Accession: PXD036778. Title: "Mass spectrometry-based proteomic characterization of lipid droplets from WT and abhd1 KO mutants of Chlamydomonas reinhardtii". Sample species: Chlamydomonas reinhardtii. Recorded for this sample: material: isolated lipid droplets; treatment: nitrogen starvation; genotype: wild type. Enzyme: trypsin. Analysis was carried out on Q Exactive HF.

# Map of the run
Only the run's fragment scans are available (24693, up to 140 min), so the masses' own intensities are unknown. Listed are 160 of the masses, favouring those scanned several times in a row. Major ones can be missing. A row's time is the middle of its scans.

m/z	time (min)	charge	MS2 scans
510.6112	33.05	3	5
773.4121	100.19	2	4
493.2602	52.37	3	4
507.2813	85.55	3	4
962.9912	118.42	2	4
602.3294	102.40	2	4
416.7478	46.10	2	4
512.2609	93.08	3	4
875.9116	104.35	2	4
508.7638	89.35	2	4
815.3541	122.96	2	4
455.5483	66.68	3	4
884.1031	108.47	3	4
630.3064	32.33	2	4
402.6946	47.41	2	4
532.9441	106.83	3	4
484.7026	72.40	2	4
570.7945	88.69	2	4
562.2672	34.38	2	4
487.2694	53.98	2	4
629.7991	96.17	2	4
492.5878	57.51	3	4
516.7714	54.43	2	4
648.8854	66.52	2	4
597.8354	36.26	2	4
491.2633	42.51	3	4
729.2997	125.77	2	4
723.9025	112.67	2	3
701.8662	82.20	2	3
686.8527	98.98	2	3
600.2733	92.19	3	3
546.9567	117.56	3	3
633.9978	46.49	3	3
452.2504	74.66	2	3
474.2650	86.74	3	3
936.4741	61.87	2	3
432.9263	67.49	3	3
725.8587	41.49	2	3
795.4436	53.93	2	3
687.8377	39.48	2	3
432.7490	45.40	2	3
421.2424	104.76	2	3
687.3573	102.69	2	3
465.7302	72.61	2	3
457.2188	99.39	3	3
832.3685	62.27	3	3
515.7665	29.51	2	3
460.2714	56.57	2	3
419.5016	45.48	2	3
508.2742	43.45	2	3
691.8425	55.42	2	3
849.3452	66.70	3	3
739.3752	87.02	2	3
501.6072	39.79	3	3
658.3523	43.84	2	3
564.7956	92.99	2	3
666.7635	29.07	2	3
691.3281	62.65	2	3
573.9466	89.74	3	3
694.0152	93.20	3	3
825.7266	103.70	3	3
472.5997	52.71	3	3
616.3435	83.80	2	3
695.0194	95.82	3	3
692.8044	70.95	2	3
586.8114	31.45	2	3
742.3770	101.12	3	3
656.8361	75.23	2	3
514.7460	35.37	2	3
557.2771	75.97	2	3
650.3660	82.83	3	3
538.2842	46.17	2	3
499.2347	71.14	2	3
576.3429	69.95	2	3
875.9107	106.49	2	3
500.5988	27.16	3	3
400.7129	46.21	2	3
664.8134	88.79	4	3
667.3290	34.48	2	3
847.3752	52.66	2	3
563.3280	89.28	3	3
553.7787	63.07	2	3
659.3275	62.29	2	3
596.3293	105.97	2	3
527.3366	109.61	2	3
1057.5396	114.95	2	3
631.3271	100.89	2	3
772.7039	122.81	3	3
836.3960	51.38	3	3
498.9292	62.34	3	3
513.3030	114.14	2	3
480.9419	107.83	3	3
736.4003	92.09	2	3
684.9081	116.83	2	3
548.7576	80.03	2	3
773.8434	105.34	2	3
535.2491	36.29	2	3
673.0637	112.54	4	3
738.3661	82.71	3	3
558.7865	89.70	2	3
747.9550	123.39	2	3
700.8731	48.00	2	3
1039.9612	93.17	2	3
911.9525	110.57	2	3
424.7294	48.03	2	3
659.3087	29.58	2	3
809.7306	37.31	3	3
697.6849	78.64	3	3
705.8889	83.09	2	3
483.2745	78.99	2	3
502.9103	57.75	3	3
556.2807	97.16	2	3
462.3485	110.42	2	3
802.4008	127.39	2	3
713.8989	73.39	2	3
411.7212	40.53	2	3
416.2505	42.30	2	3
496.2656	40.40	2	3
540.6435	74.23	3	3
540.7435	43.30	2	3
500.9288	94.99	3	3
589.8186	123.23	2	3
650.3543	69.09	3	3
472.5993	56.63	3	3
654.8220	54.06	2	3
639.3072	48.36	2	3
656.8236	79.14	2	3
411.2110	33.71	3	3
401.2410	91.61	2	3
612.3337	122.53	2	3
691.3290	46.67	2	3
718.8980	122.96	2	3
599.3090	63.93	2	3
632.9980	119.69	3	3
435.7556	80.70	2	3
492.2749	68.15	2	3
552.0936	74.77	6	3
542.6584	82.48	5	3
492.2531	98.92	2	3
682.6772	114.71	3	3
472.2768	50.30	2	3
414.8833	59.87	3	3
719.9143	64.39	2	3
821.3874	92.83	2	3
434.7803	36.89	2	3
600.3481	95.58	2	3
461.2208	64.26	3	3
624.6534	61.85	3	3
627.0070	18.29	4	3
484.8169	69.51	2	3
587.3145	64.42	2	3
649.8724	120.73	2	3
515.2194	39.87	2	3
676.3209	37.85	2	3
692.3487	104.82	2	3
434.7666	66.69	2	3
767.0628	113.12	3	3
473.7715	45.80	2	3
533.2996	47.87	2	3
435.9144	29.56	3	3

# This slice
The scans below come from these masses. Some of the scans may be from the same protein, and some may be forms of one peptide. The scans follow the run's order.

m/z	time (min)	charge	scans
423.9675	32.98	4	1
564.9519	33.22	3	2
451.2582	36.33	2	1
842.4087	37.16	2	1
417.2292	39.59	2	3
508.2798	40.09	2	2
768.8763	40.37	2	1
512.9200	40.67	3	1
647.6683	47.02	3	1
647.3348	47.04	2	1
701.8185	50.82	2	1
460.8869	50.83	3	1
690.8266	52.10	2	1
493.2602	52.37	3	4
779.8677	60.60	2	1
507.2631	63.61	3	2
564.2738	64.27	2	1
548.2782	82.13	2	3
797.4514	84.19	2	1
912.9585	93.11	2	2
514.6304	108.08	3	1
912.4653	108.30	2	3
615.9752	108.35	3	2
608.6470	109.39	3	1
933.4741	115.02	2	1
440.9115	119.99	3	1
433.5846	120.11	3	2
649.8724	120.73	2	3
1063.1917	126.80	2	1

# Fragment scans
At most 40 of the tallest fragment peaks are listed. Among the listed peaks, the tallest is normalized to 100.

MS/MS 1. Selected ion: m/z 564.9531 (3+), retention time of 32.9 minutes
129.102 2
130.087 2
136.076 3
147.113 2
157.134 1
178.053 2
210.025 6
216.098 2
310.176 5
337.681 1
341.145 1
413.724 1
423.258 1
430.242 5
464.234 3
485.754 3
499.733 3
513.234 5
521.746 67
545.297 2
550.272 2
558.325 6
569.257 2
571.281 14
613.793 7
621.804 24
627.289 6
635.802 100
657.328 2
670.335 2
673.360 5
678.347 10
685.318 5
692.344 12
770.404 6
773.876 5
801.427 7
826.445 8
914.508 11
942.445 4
Leading candidate: RRGAC[Carbamidomethyl]TPQDVEIYK, very likely
Annotated peaks:
129.102 y1-H2O
130.087 y1-NH3
136.076 Imm-Y
147.113 y1
310.176 y2
341.145 internal PQD
423.258 y3
464.234 b8++
513.234 b9-NH3++
521.746 b9++
569.257 internal PQDVE
571.281 b10++
627.289 b11-NH3++
635.802 b11++
685.318 b6-NH3
692.344 b12++
773.876 b13++

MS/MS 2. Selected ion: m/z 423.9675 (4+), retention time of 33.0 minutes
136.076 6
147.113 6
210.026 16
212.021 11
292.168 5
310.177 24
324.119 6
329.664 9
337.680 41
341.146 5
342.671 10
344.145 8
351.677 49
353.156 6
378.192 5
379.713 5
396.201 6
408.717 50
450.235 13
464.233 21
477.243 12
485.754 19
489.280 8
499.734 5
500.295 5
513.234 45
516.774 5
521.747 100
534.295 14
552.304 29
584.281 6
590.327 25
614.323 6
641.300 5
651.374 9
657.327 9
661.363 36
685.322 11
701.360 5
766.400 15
Same neutral mass as scan 1, at another charge and at about the same time. The peaks in common include that scan's b8++, b9++, y1 and y2.
Leading candidate: RRGAC[Carbamidomethyl]TPQDVEIYK, very likely
Annotated peaks:
136.076 Imm-Y
147.113 y1
292.168 y2-H2O
310.177 y2
341.146 internal PQD
342.671 b6-H2O++
344.145 internal DVE
351.677 b6++
464.233 b8++
513.234 b9-NH3++
521.747 b9++
534.295 y4-H2O
552.304 y4
651.374 y5
685.322 b6-NH3
766.400 y6

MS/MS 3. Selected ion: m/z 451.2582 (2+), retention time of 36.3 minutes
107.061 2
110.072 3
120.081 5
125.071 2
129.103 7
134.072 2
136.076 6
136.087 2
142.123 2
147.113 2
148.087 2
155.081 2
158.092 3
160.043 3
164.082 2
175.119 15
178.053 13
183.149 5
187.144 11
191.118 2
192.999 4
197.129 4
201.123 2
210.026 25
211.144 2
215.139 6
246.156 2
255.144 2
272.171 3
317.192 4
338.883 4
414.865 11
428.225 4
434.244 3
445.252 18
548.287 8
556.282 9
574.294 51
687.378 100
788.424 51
Leading candidate: LTLEQAAR, near certain
Annotated peaks:
158.092 y1-NH3
175.119 y1
187.144 a2
197.129 b2-H2O
215.139 b2
246.156 y2
317.192 y3
428.225 y4-NH3
445.252 y4
556.282 y5-H2O
574.294 y5
687.378 y6
788.424 y7

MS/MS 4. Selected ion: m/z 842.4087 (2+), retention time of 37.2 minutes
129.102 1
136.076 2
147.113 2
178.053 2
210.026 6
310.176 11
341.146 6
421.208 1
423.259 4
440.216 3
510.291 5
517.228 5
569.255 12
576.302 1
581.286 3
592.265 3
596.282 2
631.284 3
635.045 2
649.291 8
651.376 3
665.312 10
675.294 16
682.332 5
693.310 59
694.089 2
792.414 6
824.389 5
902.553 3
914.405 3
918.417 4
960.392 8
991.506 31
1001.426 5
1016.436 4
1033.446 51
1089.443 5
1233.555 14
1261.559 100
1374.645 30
Relative to scan 1, this peptide measures about 9.03 Da lighter. Shared peaks include scan 1's y1, y2 and y3. Shifted by that mass, divided by the ion's charge: that scan's b9++ to 517.228, b11++ to 631.284.
Leading candidate: RRGAC[Trioxidation]TPQDVEIYK, very likely
Annotated peaks:
129.102 y1-H2O
136.076 Imm-Y
147.113 y1
310.176 y2
341.146 internal PQD
423.259 y3
440.216 internal PQDV
517.228 b9++
569.255 internal PQDVE
592.265 b5
631.284 b11++
649.291 y11-NH3++
651.376 y5
665.312 a6
675.294 b6-H2O
693.310 b6
918.417 b8
991.506 y8
1033.446 b9
1261.559 b11
1374.645 b12

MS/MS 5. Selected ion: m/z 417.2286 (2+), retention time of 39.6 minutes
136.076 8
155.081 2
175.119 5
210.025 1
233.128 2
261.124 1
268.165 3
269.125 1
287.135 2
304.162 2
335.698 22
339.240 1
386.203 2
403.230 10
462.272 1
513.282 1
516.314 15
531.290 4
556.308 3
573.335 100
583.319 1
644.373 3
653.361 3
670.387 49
Leading candidate: YPGLVER, near certain
Annotated peaks:
136.076 Imm-Y
155.081 internal PG
175.119 y1
233.128 a2
261.124 b2
268.165 internal PGL
287.135 y2-NH3
304.162 y2
335.698 y6++
386.203 y3-NH3
403.230 y3
516.314 y4
556.308 y5-NH3
573.335 y5
653.361 y6-NH3
670.387 y6

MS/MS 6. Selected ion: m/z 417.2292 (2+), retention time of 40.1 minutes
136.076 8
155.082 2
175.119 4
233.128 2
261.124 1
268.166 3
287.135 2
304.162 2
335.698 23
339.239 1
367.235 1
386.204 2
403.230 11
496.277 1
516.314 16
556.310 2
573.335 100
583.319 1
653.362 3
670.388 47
Same precursor as scan 5. The peaks in common include scan 5's b2, y1, y2, y3, y4, y5, y6 and y6++.
Leading candidate: YPGLVER, near certain
Annotated peaks:
136.076 Imm-Y
155.082 internal PG
175.119 y1
233.128 a2
261.124 b2
268.166 internal PGL
287.135 y2-NH3
304.162 y2
335.698 y6++
367.235 internal PGLV
386.204 y3-NH3
403.230 y3
496.277 internal PGLVE
516.314 y4
556.310 y5-NH3
573.335 y5
653.362 y6-NH3
670.388 y6

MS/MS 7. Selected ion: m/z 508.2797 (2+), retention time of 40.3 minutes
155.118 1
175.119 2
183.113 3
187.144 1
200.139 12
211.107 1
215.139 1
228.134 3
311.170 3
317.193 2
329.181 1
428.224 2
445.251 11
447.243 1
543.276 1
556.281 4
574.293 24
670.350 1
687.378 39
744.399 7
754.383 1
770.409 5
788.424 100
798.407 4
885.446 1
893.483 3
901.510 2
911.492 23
Relative to scan 3, the neutral mass is about 114.04 Da heavier. The peaks in common include that scan's y1, y3, y4, y5, y6 and y7. Shifted by that mass: that scan's b2 to 329.181 (b3 here).
Leading candidate: NLTLEQAAR, near certain
Annotated peaks:
175.119 y1
187.144 internal LT-CO
200.139 a2
211.107 b2-NH3
215.139 internal LT
228.134 b2
311.170 b3-H2O
317.193 y3
329.181 b3
428.224 y4-NH3
445.251 y4
556.281 y5-H2O
574.293 y5
670.350 y6-NH3
687.378 y6
770.409 b7
788.424 y7
901.510 y8

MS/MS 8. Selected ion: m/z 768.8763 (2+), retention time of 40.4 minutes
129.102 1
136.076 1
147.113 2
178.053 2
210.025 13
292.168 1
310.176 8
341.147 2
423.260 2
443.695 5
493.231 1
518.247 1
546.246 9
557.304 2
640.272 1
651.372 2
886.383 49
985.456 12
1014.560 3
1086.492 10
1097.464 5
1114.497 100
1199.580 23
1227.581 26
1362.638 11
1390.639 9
Relative to scan 1, this peptide measures about 156.10 Da lighter. Recurring here: that scan's y1, y2 and y3. Shifted by that mass, divided by the ion's charge: scan 1's b9++ to 443.695 (b8++ here), b10++ to 493.231 (b9++ here).
Leading candidate: RGAC[Carbamidomethyl]TPQDVEIYK, near certain
Annotated peaks:
129.102 y1-H2O
136.076 Imm-Y
147.113 y1
292.168 y2-H2O
310.176 y2
341.147 internal PQD
423.260 y3
443.695 b8++
493.231 b9++
518.247 a5
546.246 b5
651.372 y5
886.383 b8
985.456 b9
1097.464 b10-NH3
1114.497 b10
1199.580 a11
1227.581 b11
1362.638 y12-H2O
1390.639 b12

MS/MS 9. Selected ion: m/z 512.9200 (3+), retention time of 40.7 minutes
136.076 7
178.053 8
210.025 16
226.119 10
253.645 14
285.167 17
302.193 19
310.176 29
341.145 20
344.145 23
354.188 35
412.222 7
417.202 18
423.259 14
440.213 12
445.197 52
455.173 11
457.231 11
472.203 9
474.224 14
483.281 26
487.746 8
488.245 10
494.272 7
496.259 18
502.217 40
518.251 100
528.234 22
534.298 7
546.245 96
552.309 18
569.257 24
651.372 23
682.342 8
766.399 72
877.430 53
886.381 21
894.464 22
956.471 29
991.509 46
Same neutral mass as scan 8, at another charge and at about the same time. Shared peaks include that scan's b5, b8, y2, y3 and y5.
Leading candidate: RGAC[Carbamidomethyl]TPQDVEIYK, near certain
Annotated peaks:
136.076 Imm-Y
226.119 internal PQ
285.167 b3
310.176 y2
341.145 internal PQD
344.145 internal DVE
417.202 a4
423.259 y3
440.213 internal PQDV
445.197 b4
457.231 internal DVEI
472.203 internal QDVE
487.746 y8-NH3++
496.259 y8++
518.251 a5
528.234 b5-H2O
534.298 y4-H2O
546.245 b5
569.257 internal PQDVE
651.372 y5
682.342 internal PQDVEI
766.399 y6
877.430 y7-NH3
886.381 b8
894.464 y7
991.509 y8

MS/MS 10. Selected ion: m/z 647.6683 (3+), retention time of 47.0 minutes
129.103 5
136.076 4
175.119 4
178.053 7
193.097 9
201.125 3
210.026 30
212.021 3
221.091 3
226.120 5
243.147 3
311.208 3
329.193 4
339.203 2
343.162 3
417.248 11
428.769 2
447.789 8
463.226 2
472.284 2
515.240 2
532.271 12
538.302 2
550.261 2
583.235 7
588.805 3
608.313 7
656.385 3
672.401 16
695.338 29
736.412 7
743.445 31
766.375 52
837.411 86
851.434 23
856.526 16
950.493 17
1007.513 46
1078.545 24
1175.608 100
Leading candidate: GYNKSSKPAGIAAYDLER isolated at M+1, near certain
Annotated peaks:
136.076 Imm-Y
175.119 y1
193.097 a2
221.091 b2
226.120 internal PAG
243.147 internal NK
339.203 internal PAGI
417.248 y3
463.226 b4
515.240 y4-NH3
532.271 y4
550.261 b5
695.338 y5
766.375 y6
837.411 y7
851.434 y16-H2O++
950.493 y8
1007.513 y9
1078.545 y10
1175.608 y11

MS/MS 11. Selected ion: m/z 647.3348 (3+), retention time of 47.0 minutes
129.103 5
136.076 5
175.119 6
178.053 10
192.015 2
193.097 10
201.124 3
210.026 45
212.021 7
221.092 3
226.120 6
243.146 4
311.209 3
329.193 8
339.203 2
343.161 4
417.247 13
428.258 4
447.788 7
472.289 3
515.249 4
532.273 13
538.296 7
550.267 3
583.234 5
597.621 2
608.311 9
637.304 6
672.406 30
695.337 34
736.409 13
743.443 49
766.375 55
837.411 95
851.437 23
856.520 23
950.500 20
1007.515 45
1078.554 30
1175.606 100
Leading candidate: GYNKSSKPAGIAAYDLER, near certain
Annotated peaks:
136.076 Imm-Y
175.119 y1
193.097 a2
221.092 b2
226.120 internal PAG
243.146 internal NK
339.203 internal PAGI
417.247 y3
515.249 y4-NH3
532.273 y4
550.267 b5
695.337 y5
766.375 y6
837.411 y7
950.500 y8
1007.515 y9
1078.554 y10
1175.606 y11

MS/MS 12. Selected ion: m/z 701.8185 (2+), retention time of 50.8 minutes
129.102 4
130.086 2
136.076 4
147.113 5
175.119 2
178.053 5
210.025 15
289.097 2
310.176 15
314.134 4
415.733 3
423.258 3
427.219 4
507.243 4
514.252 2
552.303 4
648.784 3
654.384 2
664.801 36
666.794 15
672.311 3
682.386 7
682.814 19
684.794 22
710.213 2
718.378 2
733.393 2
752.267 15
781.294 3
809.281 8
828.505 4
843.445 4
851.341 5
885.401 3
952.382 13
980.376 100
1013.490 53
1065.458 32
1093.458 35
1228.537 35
Compared with scan 8, this peptide measures about 134.12 Da lighter. Recurring here: that scan's y1, y2 and y3. Moved by the same mass: that scan's b8 to 752.267 (b7 here), b9 to 851.341 (b8 here), b10 to 980.376 (b9 here), b11 to 1093.458 (b10 here).
Leading candidate: GAC[Carbamidomethyl]TPQDVEIYK and a sodium ion in place of a proton (+21.982 Da), position not fixed by the fragments, very likely
Annotated peaks:
129.102 y1-H2O
130.086 y1-NH3
136.076 Imm-Y
147.113 y1
289.097 b3
310.176 y2
423.258 y3
507.243 y8++
552.303 y4
664.801 y11-NH3++
752.267 b7
851.341 b8
952.382 a9
980.376 b9
1013.490 y8
1065.458 a10
1093.458 b10

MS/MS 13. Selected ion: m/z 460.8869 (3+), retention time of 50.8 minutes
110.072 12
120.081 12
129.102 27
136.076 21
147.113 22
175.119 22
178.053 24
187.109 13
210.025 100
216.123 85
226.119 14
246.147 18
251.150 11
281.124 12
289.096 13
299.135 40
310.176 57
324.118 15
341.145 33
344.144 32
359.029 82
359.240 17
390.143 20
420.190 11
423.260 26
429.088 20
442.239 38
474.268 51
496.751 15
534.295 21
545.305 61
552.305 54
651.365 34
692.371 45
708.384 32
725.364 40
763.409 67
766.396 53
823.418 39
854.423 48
Relative to scan 12, the neutral mass is about 21.98 Da lighter. Shared peaks include scan 12's b3, y1, y2, y3 and y4.
Leading candidate: GAC[Carbamidomethyl]TPQDVEIYK, near certain
Annotated peaks:
129.102 y1-H2O
136.076 Imm-Y
147.113 y1
289.096 b3
310.176 y2
341.145 internal PQD
344.144 internal DVE
390.143 b4
423.260 y3
534.295 y4-H2O
552.305 y4
651.365 y5
766.396 y6
Probably mixed in: GVAFAVAER [z=2] - y1 175.119, y4 474.268, b6 545.305, y6 692.371, y7 763.409

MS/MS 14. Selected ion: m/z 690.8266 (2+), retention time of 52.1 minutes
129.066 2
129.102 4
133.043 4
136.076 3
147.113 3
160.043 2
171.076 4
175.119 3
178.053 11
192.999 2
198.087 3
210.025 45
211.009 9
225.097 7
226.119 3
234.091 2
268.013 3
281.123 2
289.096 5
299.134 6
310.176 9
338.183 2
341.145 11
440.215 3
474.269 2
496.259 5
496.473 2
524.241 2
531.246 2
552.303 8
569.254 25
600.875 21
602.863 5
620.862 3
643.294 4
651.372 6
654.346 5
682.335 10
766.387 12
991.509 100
Same neutral mass as scan 13, at another charge. Recurring here: that scan's b3, y1, y2, y4 and y5.
Leading candidate: GAC[Carbamidomethyl]TPQDVEIYK, near certain
Annotated peaks:
129.066 b2
129.102 y1-H2O
133.043 Imm-C(cam)
136.076 Imm-Y
147.113 y1
226.119 internal PQ
289.096 b3
310.176 y2
341.145 internal PQD
440.215 internal PQDV
496.259 y8++
552.303 y4
569.254 internal PQDVE
651.372 y5
991.509 y8

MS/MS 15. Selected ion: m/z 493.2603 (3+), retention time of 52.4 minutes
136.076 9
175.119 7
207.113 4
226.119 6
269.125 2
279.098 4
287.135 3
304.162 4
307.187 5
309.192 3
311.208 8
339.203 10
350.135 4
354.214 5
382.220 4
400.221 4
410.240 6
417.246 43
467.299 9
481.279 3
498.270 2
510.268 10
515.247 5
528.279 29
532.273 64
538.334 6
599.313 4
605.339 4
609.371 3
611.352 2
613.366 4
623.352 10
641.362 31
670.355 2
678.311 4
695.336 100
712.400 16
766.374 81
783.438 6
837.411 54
Compared with scan 11, the neutral mass is about 462.22 Da lighter. The peaks in common include scan 11's y1, y3, y4, y5, y6 and y7.
Leading candidate: SSKPAGIAAYDLER, near certain
Annotated peaks:
136.076 Imm-Y
175.119 y1
226.119 internal PAG
279.098 internal YD
287.135 y2-NH3
304.162 y2
339.203 internal PAGI
350.135 internal AYD
354.214 internal KPAG
400.221 b4
410.240 internal PAGIA
417.246 y3
481.279 internal PAGIAA
510.268 b6-H2O
515.247 y4-NH3
528.279 b6
532.273 y4
613.366 a7
623.352 b7-H2O
641.362 b7
678.311 y5-NH3
695.336 y5
712.400 b8
766.374 y6
783.438 b9
837.411 y7

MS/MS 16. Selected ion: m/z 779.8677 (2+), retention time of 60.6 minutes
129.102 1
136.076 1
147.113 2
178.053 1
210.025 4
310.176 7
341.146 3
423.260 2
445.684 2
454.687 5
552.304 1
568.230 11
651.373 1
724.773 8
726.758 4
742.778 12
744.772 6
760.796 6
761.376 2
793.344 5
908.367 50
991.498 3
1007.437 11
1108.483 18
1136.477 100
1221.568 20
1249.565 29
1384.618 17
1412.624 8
Leading candidate: none found

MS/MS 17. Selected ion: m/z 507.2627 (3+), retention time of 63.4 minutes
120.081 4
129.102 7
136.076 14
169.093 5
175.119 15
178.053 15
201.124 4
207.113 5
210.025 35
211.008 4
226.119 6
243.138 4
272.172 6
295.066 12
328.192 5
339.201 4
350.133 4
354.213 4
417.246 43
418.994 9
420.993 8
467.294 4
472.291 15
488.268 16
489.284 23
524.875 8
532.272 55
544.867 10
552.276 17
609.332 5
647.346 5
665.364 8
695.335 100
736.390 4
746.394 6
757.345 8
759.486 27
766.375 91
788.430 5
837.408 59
Leading candidate: [Acetyl]-SSKPAGIAAYDLER, long shot
Annotated peaks:
136.076 Imm-Y
175.119 y1
226.119 internal PAG
339.201 internal PAGI
350.133 internal AYD
354.213 internal KPAG
417.246 y3
532.272 y4
552.276 b11++
665.364 b7-H2O
695.335 y5
736.390 b8-H2O
766.375 y6
837.408 y7

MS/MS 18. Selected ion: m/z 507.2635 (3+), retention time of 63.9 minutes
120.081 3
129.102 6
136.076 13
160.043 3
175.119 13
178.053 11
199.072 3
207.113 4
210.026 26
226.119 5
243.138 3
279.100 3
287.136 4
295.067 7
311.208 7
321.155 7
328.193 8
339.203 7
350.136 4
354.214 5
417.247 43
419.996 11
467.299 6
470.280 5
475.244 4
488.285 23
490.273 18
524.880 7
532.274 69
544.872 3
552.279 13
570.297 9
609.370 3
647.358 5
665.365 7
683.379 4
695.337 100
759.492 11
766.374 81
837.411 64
Relative to scan 15, the neutral mass is about 42.01 Da heavier. Recurring here: scan 15's y1, y3, y4, y5, y6 and y7. Shifted by that mass: scan 15's b7 to 683.379.
Leading candidate: [Acetyl]-SSKPAGIAAYDLER, likely
Annotated peaks:
136.076 Imm-Y
175.119 y1
199.072 b2-H2O
226.119 internal PAG
279.100 internal YD
287.136 y2-NH3
339.203 internal PAGI
350.136 internal AYD
354.214 internal KPAG
417.247 y3
532.274 y4
552.279 b11++
665.365 b7-H2O
683.379 b7
695.337 y5
766.374 y6
837.411 y7

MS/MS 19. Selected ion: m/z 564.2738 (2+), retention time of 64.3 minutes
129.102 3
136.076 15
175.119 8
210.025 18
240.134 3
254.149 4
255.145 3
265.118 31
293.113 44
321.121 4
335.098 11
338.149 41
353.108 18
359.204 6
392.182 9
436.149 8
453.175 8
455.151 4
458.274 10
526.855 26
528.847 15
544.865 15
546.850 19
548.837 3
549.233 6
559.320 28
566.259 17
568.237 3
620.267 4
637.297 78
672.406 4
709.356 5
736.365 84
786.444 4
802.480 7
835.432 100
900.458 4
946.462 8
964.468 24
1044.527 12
Leading candidate: YEVVALDM[Dioxidation]R, very likely
Annotated peaks:
136.076 Imm-Y
175.119 y1
265.118 a2
293.113 b2
321.121 y2-NH3
338.149 y2
392.182 b3
436.149 y3-NH3
453.175 y3
549.233 y4-NH3
566.259 y4
620.267 y5-NH3
637.297 y5
736.365 y6
835.432 y7
946.462 y8-H2O
964.468 y8

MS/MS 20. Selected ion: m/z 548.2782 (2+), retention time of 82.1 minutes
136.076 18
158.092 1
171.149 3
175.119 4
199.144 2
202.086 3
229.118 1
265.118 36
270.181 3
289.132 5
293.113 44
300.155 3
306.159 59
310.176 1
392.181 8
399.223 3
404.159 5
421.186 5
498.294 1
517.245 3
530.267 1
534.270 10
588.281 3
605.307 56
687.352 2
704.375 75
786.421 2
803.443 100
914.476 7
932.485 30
Relative to scan 19, this peptide measures about 31.99 Da lighter. The peaks in common include scan 19's b2, b3 and y1. Shifted by that mass: that scan's y2 to 306.159, y3 to 421.186, y4 to 534.270, y5 to 605.307, y6 to 704.375.
Leading candidate: YEVVALDMR, near certain
Annotated peaks:
136.076 Imm-Y
158.092 y1-NH3
171.149 internal VV-CO
175.119 y1
199.144 internal VV
229.118 internal EV
265.118 a2
270.181 internal VVA
289.132 y2-NH3
293.113 b2
300.155 internal ALD
306.159 y2
392.181 b3
399.223 internal EVVA
404.159 y3-NH3
421.186 y3
517.245 y4-NH3
534.270 y4
588.281 y5-NH3
605.307 y5
687.352 y6-NH3
704.375 y6
786.421 y7-NH3
803.443 y7
914.476 y8-H2O
932.485 y8

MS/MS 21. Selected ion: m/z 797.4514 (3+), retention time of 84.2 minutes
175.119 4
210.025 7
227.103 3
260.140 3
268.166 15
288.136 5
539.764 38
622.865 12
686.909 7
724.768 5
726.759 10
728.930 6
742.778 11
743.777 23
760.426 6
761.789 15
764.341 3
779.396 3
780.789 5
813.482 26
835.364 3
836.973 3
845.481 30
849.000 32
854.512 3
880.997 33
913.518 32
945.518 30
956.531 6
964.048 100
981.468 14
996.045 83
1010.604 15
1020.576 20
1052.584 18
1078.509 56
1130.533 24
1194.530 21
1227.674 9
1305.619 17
Leading candidate: ATLLTEAGLM[Oxidation]KPHPEVVAALRR isolated at M+1, very likely
Annotated peaks:
175.119 y1
268.166 b3-H2O
622.865 y11++
686.909 y12++
760.426 y13++
813.482 y15-CH4SO++
836.973 y15-NH3++
845.481 y15++
849.000 y16-CH4SO++
880.997 y16++
913.518 y17-CH4SO++
945.518 y17++
964.048 y18-CH4SO++
996.045 y18++
1010.604 y9
1052.584 y19++

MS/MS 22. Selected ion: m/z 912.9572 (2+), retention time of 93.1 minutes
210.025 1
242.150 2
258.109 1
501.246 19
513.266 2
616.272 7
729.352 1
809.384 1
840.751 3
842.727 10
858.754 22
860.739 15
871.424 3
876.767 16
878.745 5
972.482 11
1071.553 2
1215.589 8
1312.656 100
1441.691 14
Leading candidate: AALQEPGSVTAALN[Deamidated]YYR, near certain
Annotated peaks:
242.150 internal LQ
258.109 internal QE
501.246 y3
513.266 b5
616.272 y4
729.352 y5
871.424 y7
972.482 y8
1071.553 y9
1215.589 y11
1312.656 y12
1441.691 y13

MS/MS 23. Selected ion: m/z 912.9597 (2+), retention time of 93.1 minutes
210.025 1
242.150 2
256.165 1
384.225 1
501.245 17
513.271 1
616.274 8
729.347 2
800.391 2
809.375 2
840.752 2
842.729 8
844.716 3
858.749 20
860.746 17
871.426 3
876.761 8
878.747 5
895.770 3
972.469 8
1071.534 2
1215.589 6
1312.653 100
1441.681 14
Same precursor as scan 22 and at about the same time. Recurring here: that scan's y4, y5, y7, y8, y9, y11, y12 and y13.
Leading candidate: AALQEPGSVTAALN[Deamidated]YYR, near certain
Annotated peaks:
242.150 internal LQ
256.165 b3
384.225 b4
501.245 y3
513.271 b5
616.274 y4
729.347 y5
800.391 y6
871.426 y7
972.469 y8
1071.534 y9
1215.589 y11
1312.653 y12
1441.681 y13

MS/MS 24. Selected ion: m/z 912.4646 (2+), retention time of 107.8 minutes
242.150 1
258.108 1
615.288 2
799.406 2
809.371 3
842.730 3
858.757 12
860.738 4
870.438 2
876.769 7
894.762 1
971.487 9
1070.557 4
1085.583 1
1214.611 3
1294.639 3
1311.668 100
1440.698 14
Relative to scan 22, this peptide measures about 0.99 Da lighter. Shifted by that mass: scan 22's y4 to 615.288, y7 to 870.438, y8 to 971.487, y9 to 1070.557, y11 to 1214.611.
Leading candidate: AALQEPGSVTAALNYYR, near certain
Annotated peaks:
242.150 internal LQ
258.108 internal QE
615.288 y4
799.406 y6
870.438 y7
971.487 y8
1070.557 y9
1214.611 y11
1294.639 y12-NH3
1311.668 y12
1440.698 y13

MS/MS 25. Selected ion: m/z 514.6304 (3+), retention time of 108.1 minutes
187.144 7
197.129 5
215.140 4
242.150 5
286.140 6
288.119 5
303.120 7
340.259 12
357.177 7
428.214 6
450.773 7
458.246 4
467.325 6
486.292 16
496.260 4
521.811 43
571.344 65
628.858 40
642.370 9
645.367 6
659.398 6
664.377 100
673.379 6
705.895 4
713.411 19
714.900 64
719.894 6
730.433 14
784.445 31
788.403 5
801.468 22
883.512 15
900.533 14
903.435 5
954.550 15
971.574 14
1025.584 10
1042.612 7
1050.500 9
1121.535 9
Leading candidate: LTADVAAVAAALGRSR, near certain
Annotated peaks:
187.144 a2
197.129 b2-H2O
215.140 b2
242.150 internal VAA
286.140 internal ADV
288.119 internal TAD
357.177 internal ADVA
450.773 y9++
458.246 y4-NH3
486.292 y10++
521.811 y11++
571.344 y12++
628.858 y13++
642.370 y6-NH3
659.398 y6
664.377 y14++
705.895 y15-H2O++
713.411 y7-NH3
714.900 y15++
730.433 y7
784.445 y8-NH3
801.468 y8
883.512 y9-NH3
900.533 y9
954.550 y10-NH3
971.574 y10
1025.584 y11-NH3
1042.612 y11
Probably mixed in: KLGTALEQPAFDDFLTHR [z=4] - y5 673.379, y6 788.403, y7 903.435, y8 1050.500, y9 1121.535

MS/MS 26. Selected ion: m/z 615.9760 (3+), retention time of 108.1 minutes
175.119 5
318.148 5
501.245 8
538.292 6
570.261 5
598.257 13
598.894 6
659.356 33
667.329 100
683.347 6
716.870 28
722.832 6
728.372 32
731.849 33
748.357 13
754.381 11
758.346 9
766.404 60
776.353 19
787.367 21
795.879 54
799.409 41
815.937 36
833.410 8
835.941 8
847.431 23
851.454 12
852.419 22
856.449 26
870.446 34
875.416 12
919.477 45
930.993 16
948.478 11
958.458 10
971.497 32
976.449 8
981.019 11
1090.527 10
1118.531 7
Relative to scan 24, the neutral mass is about 21.99 Da heavier. Recurring here: scan 24's y6, y7 and y8.
Leading candidate: AALQEPGSVTAALNYYR, carrying a sodium ion in place of a proton (+21.982 Da) at an undetermined site, very likely
Annotated peaks:
175.119 y1
501.245 y3
598.257 y4-NH3
728.372 y5
731.849 y13++
748.357 a8
758.346 b8-H2O
776.353 b8
787.367 y14-NH3++
795.879 y14++
799.409 y6
847.431 a9
852.419 y15++
870.446 y7
875.416 b9
958.458 b10-H2O
971.497 y8

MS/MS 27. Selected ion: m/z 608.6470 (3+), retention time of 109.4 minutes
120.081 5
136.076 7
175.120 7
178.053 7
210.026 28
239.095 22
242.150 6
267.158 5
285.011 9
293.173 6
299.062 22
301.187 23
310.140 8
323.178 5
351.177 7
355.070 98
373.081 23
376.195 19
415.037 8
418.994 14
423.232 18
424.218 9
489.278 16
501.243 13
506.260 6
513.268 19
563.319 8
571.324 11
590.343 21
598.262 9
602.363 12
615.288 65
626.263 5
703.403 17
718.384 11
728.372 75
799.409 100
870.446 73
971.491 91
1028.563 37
Same neutral mass as scan 24, in a different charge state, but 2 min later. Recurring here: that scan's y4, y6, y7 and y8.
Leading candidate: AALQEPGSVTAALNYYR, near certain
Annotated peaks:
136.076 Imm-Y
175.120 y1
242.150 internal LQ
501.243 y3
513.268 b5
598.262 y4-NH3
615.288 y4
728.372 y5
799.409 y6
870.446 y7
971.491 y8

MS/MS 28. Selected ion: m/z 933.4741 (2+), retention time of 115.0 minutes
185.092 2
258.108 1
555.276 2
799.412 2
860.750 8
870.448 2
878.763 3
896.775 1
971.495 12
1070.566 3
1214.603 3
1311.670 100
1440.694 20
Relative to scan 27, the neutral mass is about 42.01 Da heavier. Shared peaks include scan 27's y6, y7 and y8. Shifted by that mass: scan 27's b5 to 555.276.
Leading candidate: [Acetyl]-AALQEPGSVTAALNYYR, likely
Annotated peaks:
185.092 b2
258.108 internal QE
555.276 b5
799.412 y6
870.448 y7
971.495 y8
1070.566 y9
1214.603 y11
1311.670 y12

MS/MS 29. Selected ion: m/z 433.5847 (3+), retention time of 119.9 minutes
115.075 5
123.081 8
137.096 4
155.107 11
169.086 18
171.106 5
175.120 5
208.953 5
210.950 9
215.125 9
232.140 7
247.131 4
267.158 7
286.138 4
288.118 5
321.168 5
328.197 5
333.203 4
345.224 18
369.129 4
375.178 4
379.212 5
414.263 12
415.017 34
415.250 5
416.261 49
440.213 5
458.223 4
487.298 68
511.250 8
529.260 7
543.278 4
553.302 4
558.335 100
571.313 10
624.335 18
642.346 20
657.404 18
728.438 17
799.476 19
Compared with scan 25, this peptide measures about 243.14 Da lighter. Shifted by that mass: that scan's y6 to 416.261 (y4 here), y7 to 487.298 (y5 here), y8 to 558.335 (y6 here), y9 to 657.404 (y7 here), y10 to 728.438 (y8 here).
Leading candidate: LTADVAAVAAALGR, near certain
Annotated peaks:
175.120 y1
232.140 y2
286.138 internal ADV
288.118 internal TAD
328.197 y3-NH3
345.224 y3
416.261 y4
487.298 y5
553.302 b6-H2O
558.335 y6
571.313 b6
624.335 b7-H2O
642.346 b7
657.404 y7
728.438 y8
799.476 y9

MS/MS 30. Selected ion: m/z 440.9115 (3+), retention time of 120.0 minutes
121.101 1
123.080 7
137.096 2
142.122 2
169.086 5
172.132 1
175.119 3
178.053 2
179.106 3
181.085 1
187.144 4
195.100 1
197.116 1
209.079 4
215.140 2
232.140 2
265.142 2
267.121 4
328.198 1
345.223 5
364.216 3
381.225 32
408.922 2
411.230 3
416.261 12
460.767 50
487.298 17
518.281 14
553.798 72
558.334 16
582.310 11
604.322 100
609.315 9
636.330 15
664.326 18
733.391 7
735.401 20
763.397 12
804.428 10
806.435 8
Leading candidate: unassigned

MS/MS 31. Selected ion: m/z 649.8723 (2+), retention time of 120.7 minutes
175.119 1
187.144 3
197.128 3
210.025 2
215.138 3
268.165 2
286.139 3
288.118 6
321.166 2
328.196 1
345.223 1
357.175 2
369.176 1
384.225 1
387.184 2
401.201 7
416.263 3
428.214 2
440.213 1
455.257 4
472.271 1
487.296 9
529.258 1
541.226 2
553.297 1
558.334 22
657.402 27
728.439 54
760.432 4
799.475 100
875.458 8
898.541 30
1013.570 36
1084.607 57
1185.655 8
Same neutral mass as scan 29, in a different charge state. Recurring here: that scan's y1, y3, y4, y5, y6, y7, y8 and y9.
Leading candidate: LTADVAAVAAALGR, near certain
Annotated peaks:
175.119 y1
187.144 a2
197.128 b2-H2O
215.138 b2
268.165 b3-H2O
286.139 internal ADV
288.118 internal TAD
328.196 y3-NH3
345.223 y3
357.175 internal ADVA
387.184 internal TADV
401.201 b4
416.263 y4
487.296 y5
553.297 b6-H2O
558.334 y6
657.402 y7
728.439 y8
799.475 y9
898.541 y10
1013.570 y11
1084.607 y12
1185.655 y13

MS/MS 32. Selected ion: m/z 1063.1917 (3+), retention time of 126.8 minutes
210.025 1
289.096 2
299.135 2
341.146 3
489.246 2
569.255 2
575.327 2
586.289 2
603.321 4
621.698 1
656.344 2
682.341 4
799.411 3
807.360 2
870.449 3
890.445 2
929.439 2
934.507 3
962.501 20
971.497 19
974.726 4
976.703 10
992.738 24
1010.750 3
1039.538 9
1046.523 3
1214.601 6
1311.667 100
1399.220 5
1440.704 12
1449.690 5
Leading candidate: GAC[Carbamidomethyl]TPQDVEIYKAALQEPGSVTAALNYYR isolated at M+2, very likely
Annotated peaks:
289.096 b3
341.146 internal PQD
569.255 internal PQDVE
656.344 y12++
682.341 internal PQDVEI
799.411 y6
870.449 y7
929.439 b17-NH3++
971.497 y8
1214.601 y11
1311.667 y12
1440.704 y13

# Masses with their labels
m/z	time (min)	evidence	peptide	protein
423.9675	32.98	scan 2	RRGAC[Carbamidomethyl]TPQDVEIYK	AB hydrolase-1 domain-containing protein (A0A2K3D6X9)
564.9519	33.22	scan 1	RRGAC[Carbamidomethyl]TPQDVEIYK	AB hydrolase-1 domain-containing protein (A0A2K3D6X9)
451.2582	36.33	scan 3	LTLEQAAR	AB hydrolase-1 domain-containing protein (A0A2K3D6X9)
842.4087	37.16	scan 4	RRGAC[Trioxidation]TPQDVEIYK	AB hydrolase-1 domain-containing protein (A0A2K3D6X9)
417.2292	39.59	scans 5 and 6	YPGLVER	AB hydrolase-1 domain-containing protein (A0A2K3D6X9)
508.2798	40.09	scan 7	NLTLEQAAR	AB hydrolase-1 domain-containing protein (A0A2K3D6X9)
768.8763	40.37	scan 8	RGAC[Carbamidomethyl]TPQDVEIYK	AB hydrolase-1 domain-containing protein (A0A2K3D6X9)
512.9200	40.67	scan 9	RGAC[Carbamidomethyl]TPQDVEIYK	AB hydrolase-1 domain-containing protein (A0A2K3D6X9)
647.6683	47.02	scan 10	GYNKSSKPAGIAAYDLER isolated at M+1	AB hydrolase-1 domain-containing protein (A0A2K3D6X9)
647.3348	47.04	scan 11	GYNKSSKPAGIAAYDLER	AB hydrolase-1 domain-containing protein (A0A2K3D6X9)
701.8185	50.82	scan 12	GAC[Carbamidomethyl]TPQDVEIYK plus a sodium ion in place of a proton (+21.982 Da), site not determined	AB hydrolase-1 domain-containing protein (A0A2K3D6X9)
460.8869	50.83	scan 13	GAC[Carbamidomethyl]TPQDVEIYK	AB hydrolase-1 domain-containing protein (A0A2K3D6X9)
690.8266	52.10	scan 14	GAC[Carbamidomethyl]TPQDVEIYK	AB hydrolase-1 domain-containing protein (A0A2K3D6X9)
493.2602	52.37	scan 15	SSKPAGIAAYDLER	AB hydrolase-1 domain-containing protein (A0A2K3D6X9)
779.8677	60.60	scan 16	unknown	-
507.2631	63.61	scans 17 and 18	[Acetyl]-SSKPAGIAAYDLER (uncertain)	AB hydrolase-1 domain-containing protein (A0A2K3D6X9), if the peptide is right
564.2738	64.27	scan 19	YEVVALDM[Dioxidation]R	AB hydrolase-1 domain-containing protein (A0A2K3D6X9)
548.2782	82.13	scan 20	YEVVALDMR	AB hydrolase-1 domain-containing protein (A0A2K3D6X9)
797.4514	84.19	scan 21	ATLLTEAGLM[Oxidation]KPHPEVVAALRR isolated at M+1	AB hydrolase-1 domain-containing protein (A0A2K3D6X9)
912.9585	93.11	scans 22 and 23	AALQEPGSVTAALN[Deamidated]YYR	AB hydrolase-1 domain-containing protein (A0A2K3D6X9)
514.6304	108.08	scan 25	LTADVAAVAAALGRSR	AB hydrolase-1 domain-containing protein (A0A2K3D6X9)
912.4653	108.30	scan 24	AALQEPGSVTAALNYYR	AB hydrolase-1 domain-containing protein (A0A2K3D6X9)
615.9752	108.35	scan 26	AALQEPGSVTAALNYYR with a sodium ion in place of a proton (+21.982 Da); the site is not settled	AB hydrolase-1 domain-containing protein (A0A2K3D6X9)
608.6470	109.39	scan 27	AALQEPGSVTAALNYYR	AB hydrolase-1 domain-containing protein (A0A2K3D6X9)
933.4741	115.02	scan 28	[Acetyl]-AALQEPGSVTAALNYYR (uncertain)	AB hydrolase-1 domain-containing protein (A0A2K3D6X9), if the peptide is right
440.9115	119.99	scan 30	unknown	-
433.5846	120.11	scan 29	LTADVAAVAAALGR	AB hydrolase-1 domain-containing protein (A0A2K3D6X9)
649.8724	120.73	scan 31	LTADVAAVAAALGR	AB hydrolase-1 domain-containing protein (A0A2K3D6X9)
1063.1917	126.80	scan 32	GAC[Carbamidomethyl]TPQDVEIYKAALQEPGSVTAALNYYR isolated at M+2	AB hydrolase-1 domain-containing protein (A0A2K3D6X9)

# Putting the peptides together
- Scans 1, 2, 3, 4, 5, 6, 7, 8, 9, 10, 11, 12, 13, 14, 15, 19, 20, 21, 22, 23, 24, 25, 26, 27, 29, 31 and 32: 14 peptides of AB hydrolase-1 domain-containing protein (CHLRE_12g540550v5, A0A2K3D6X9). These scans cover residues 130-172, 192-198, 213-221 and 262-314 of its 490 residues. Scans 17, 18 and 28 may belong here too.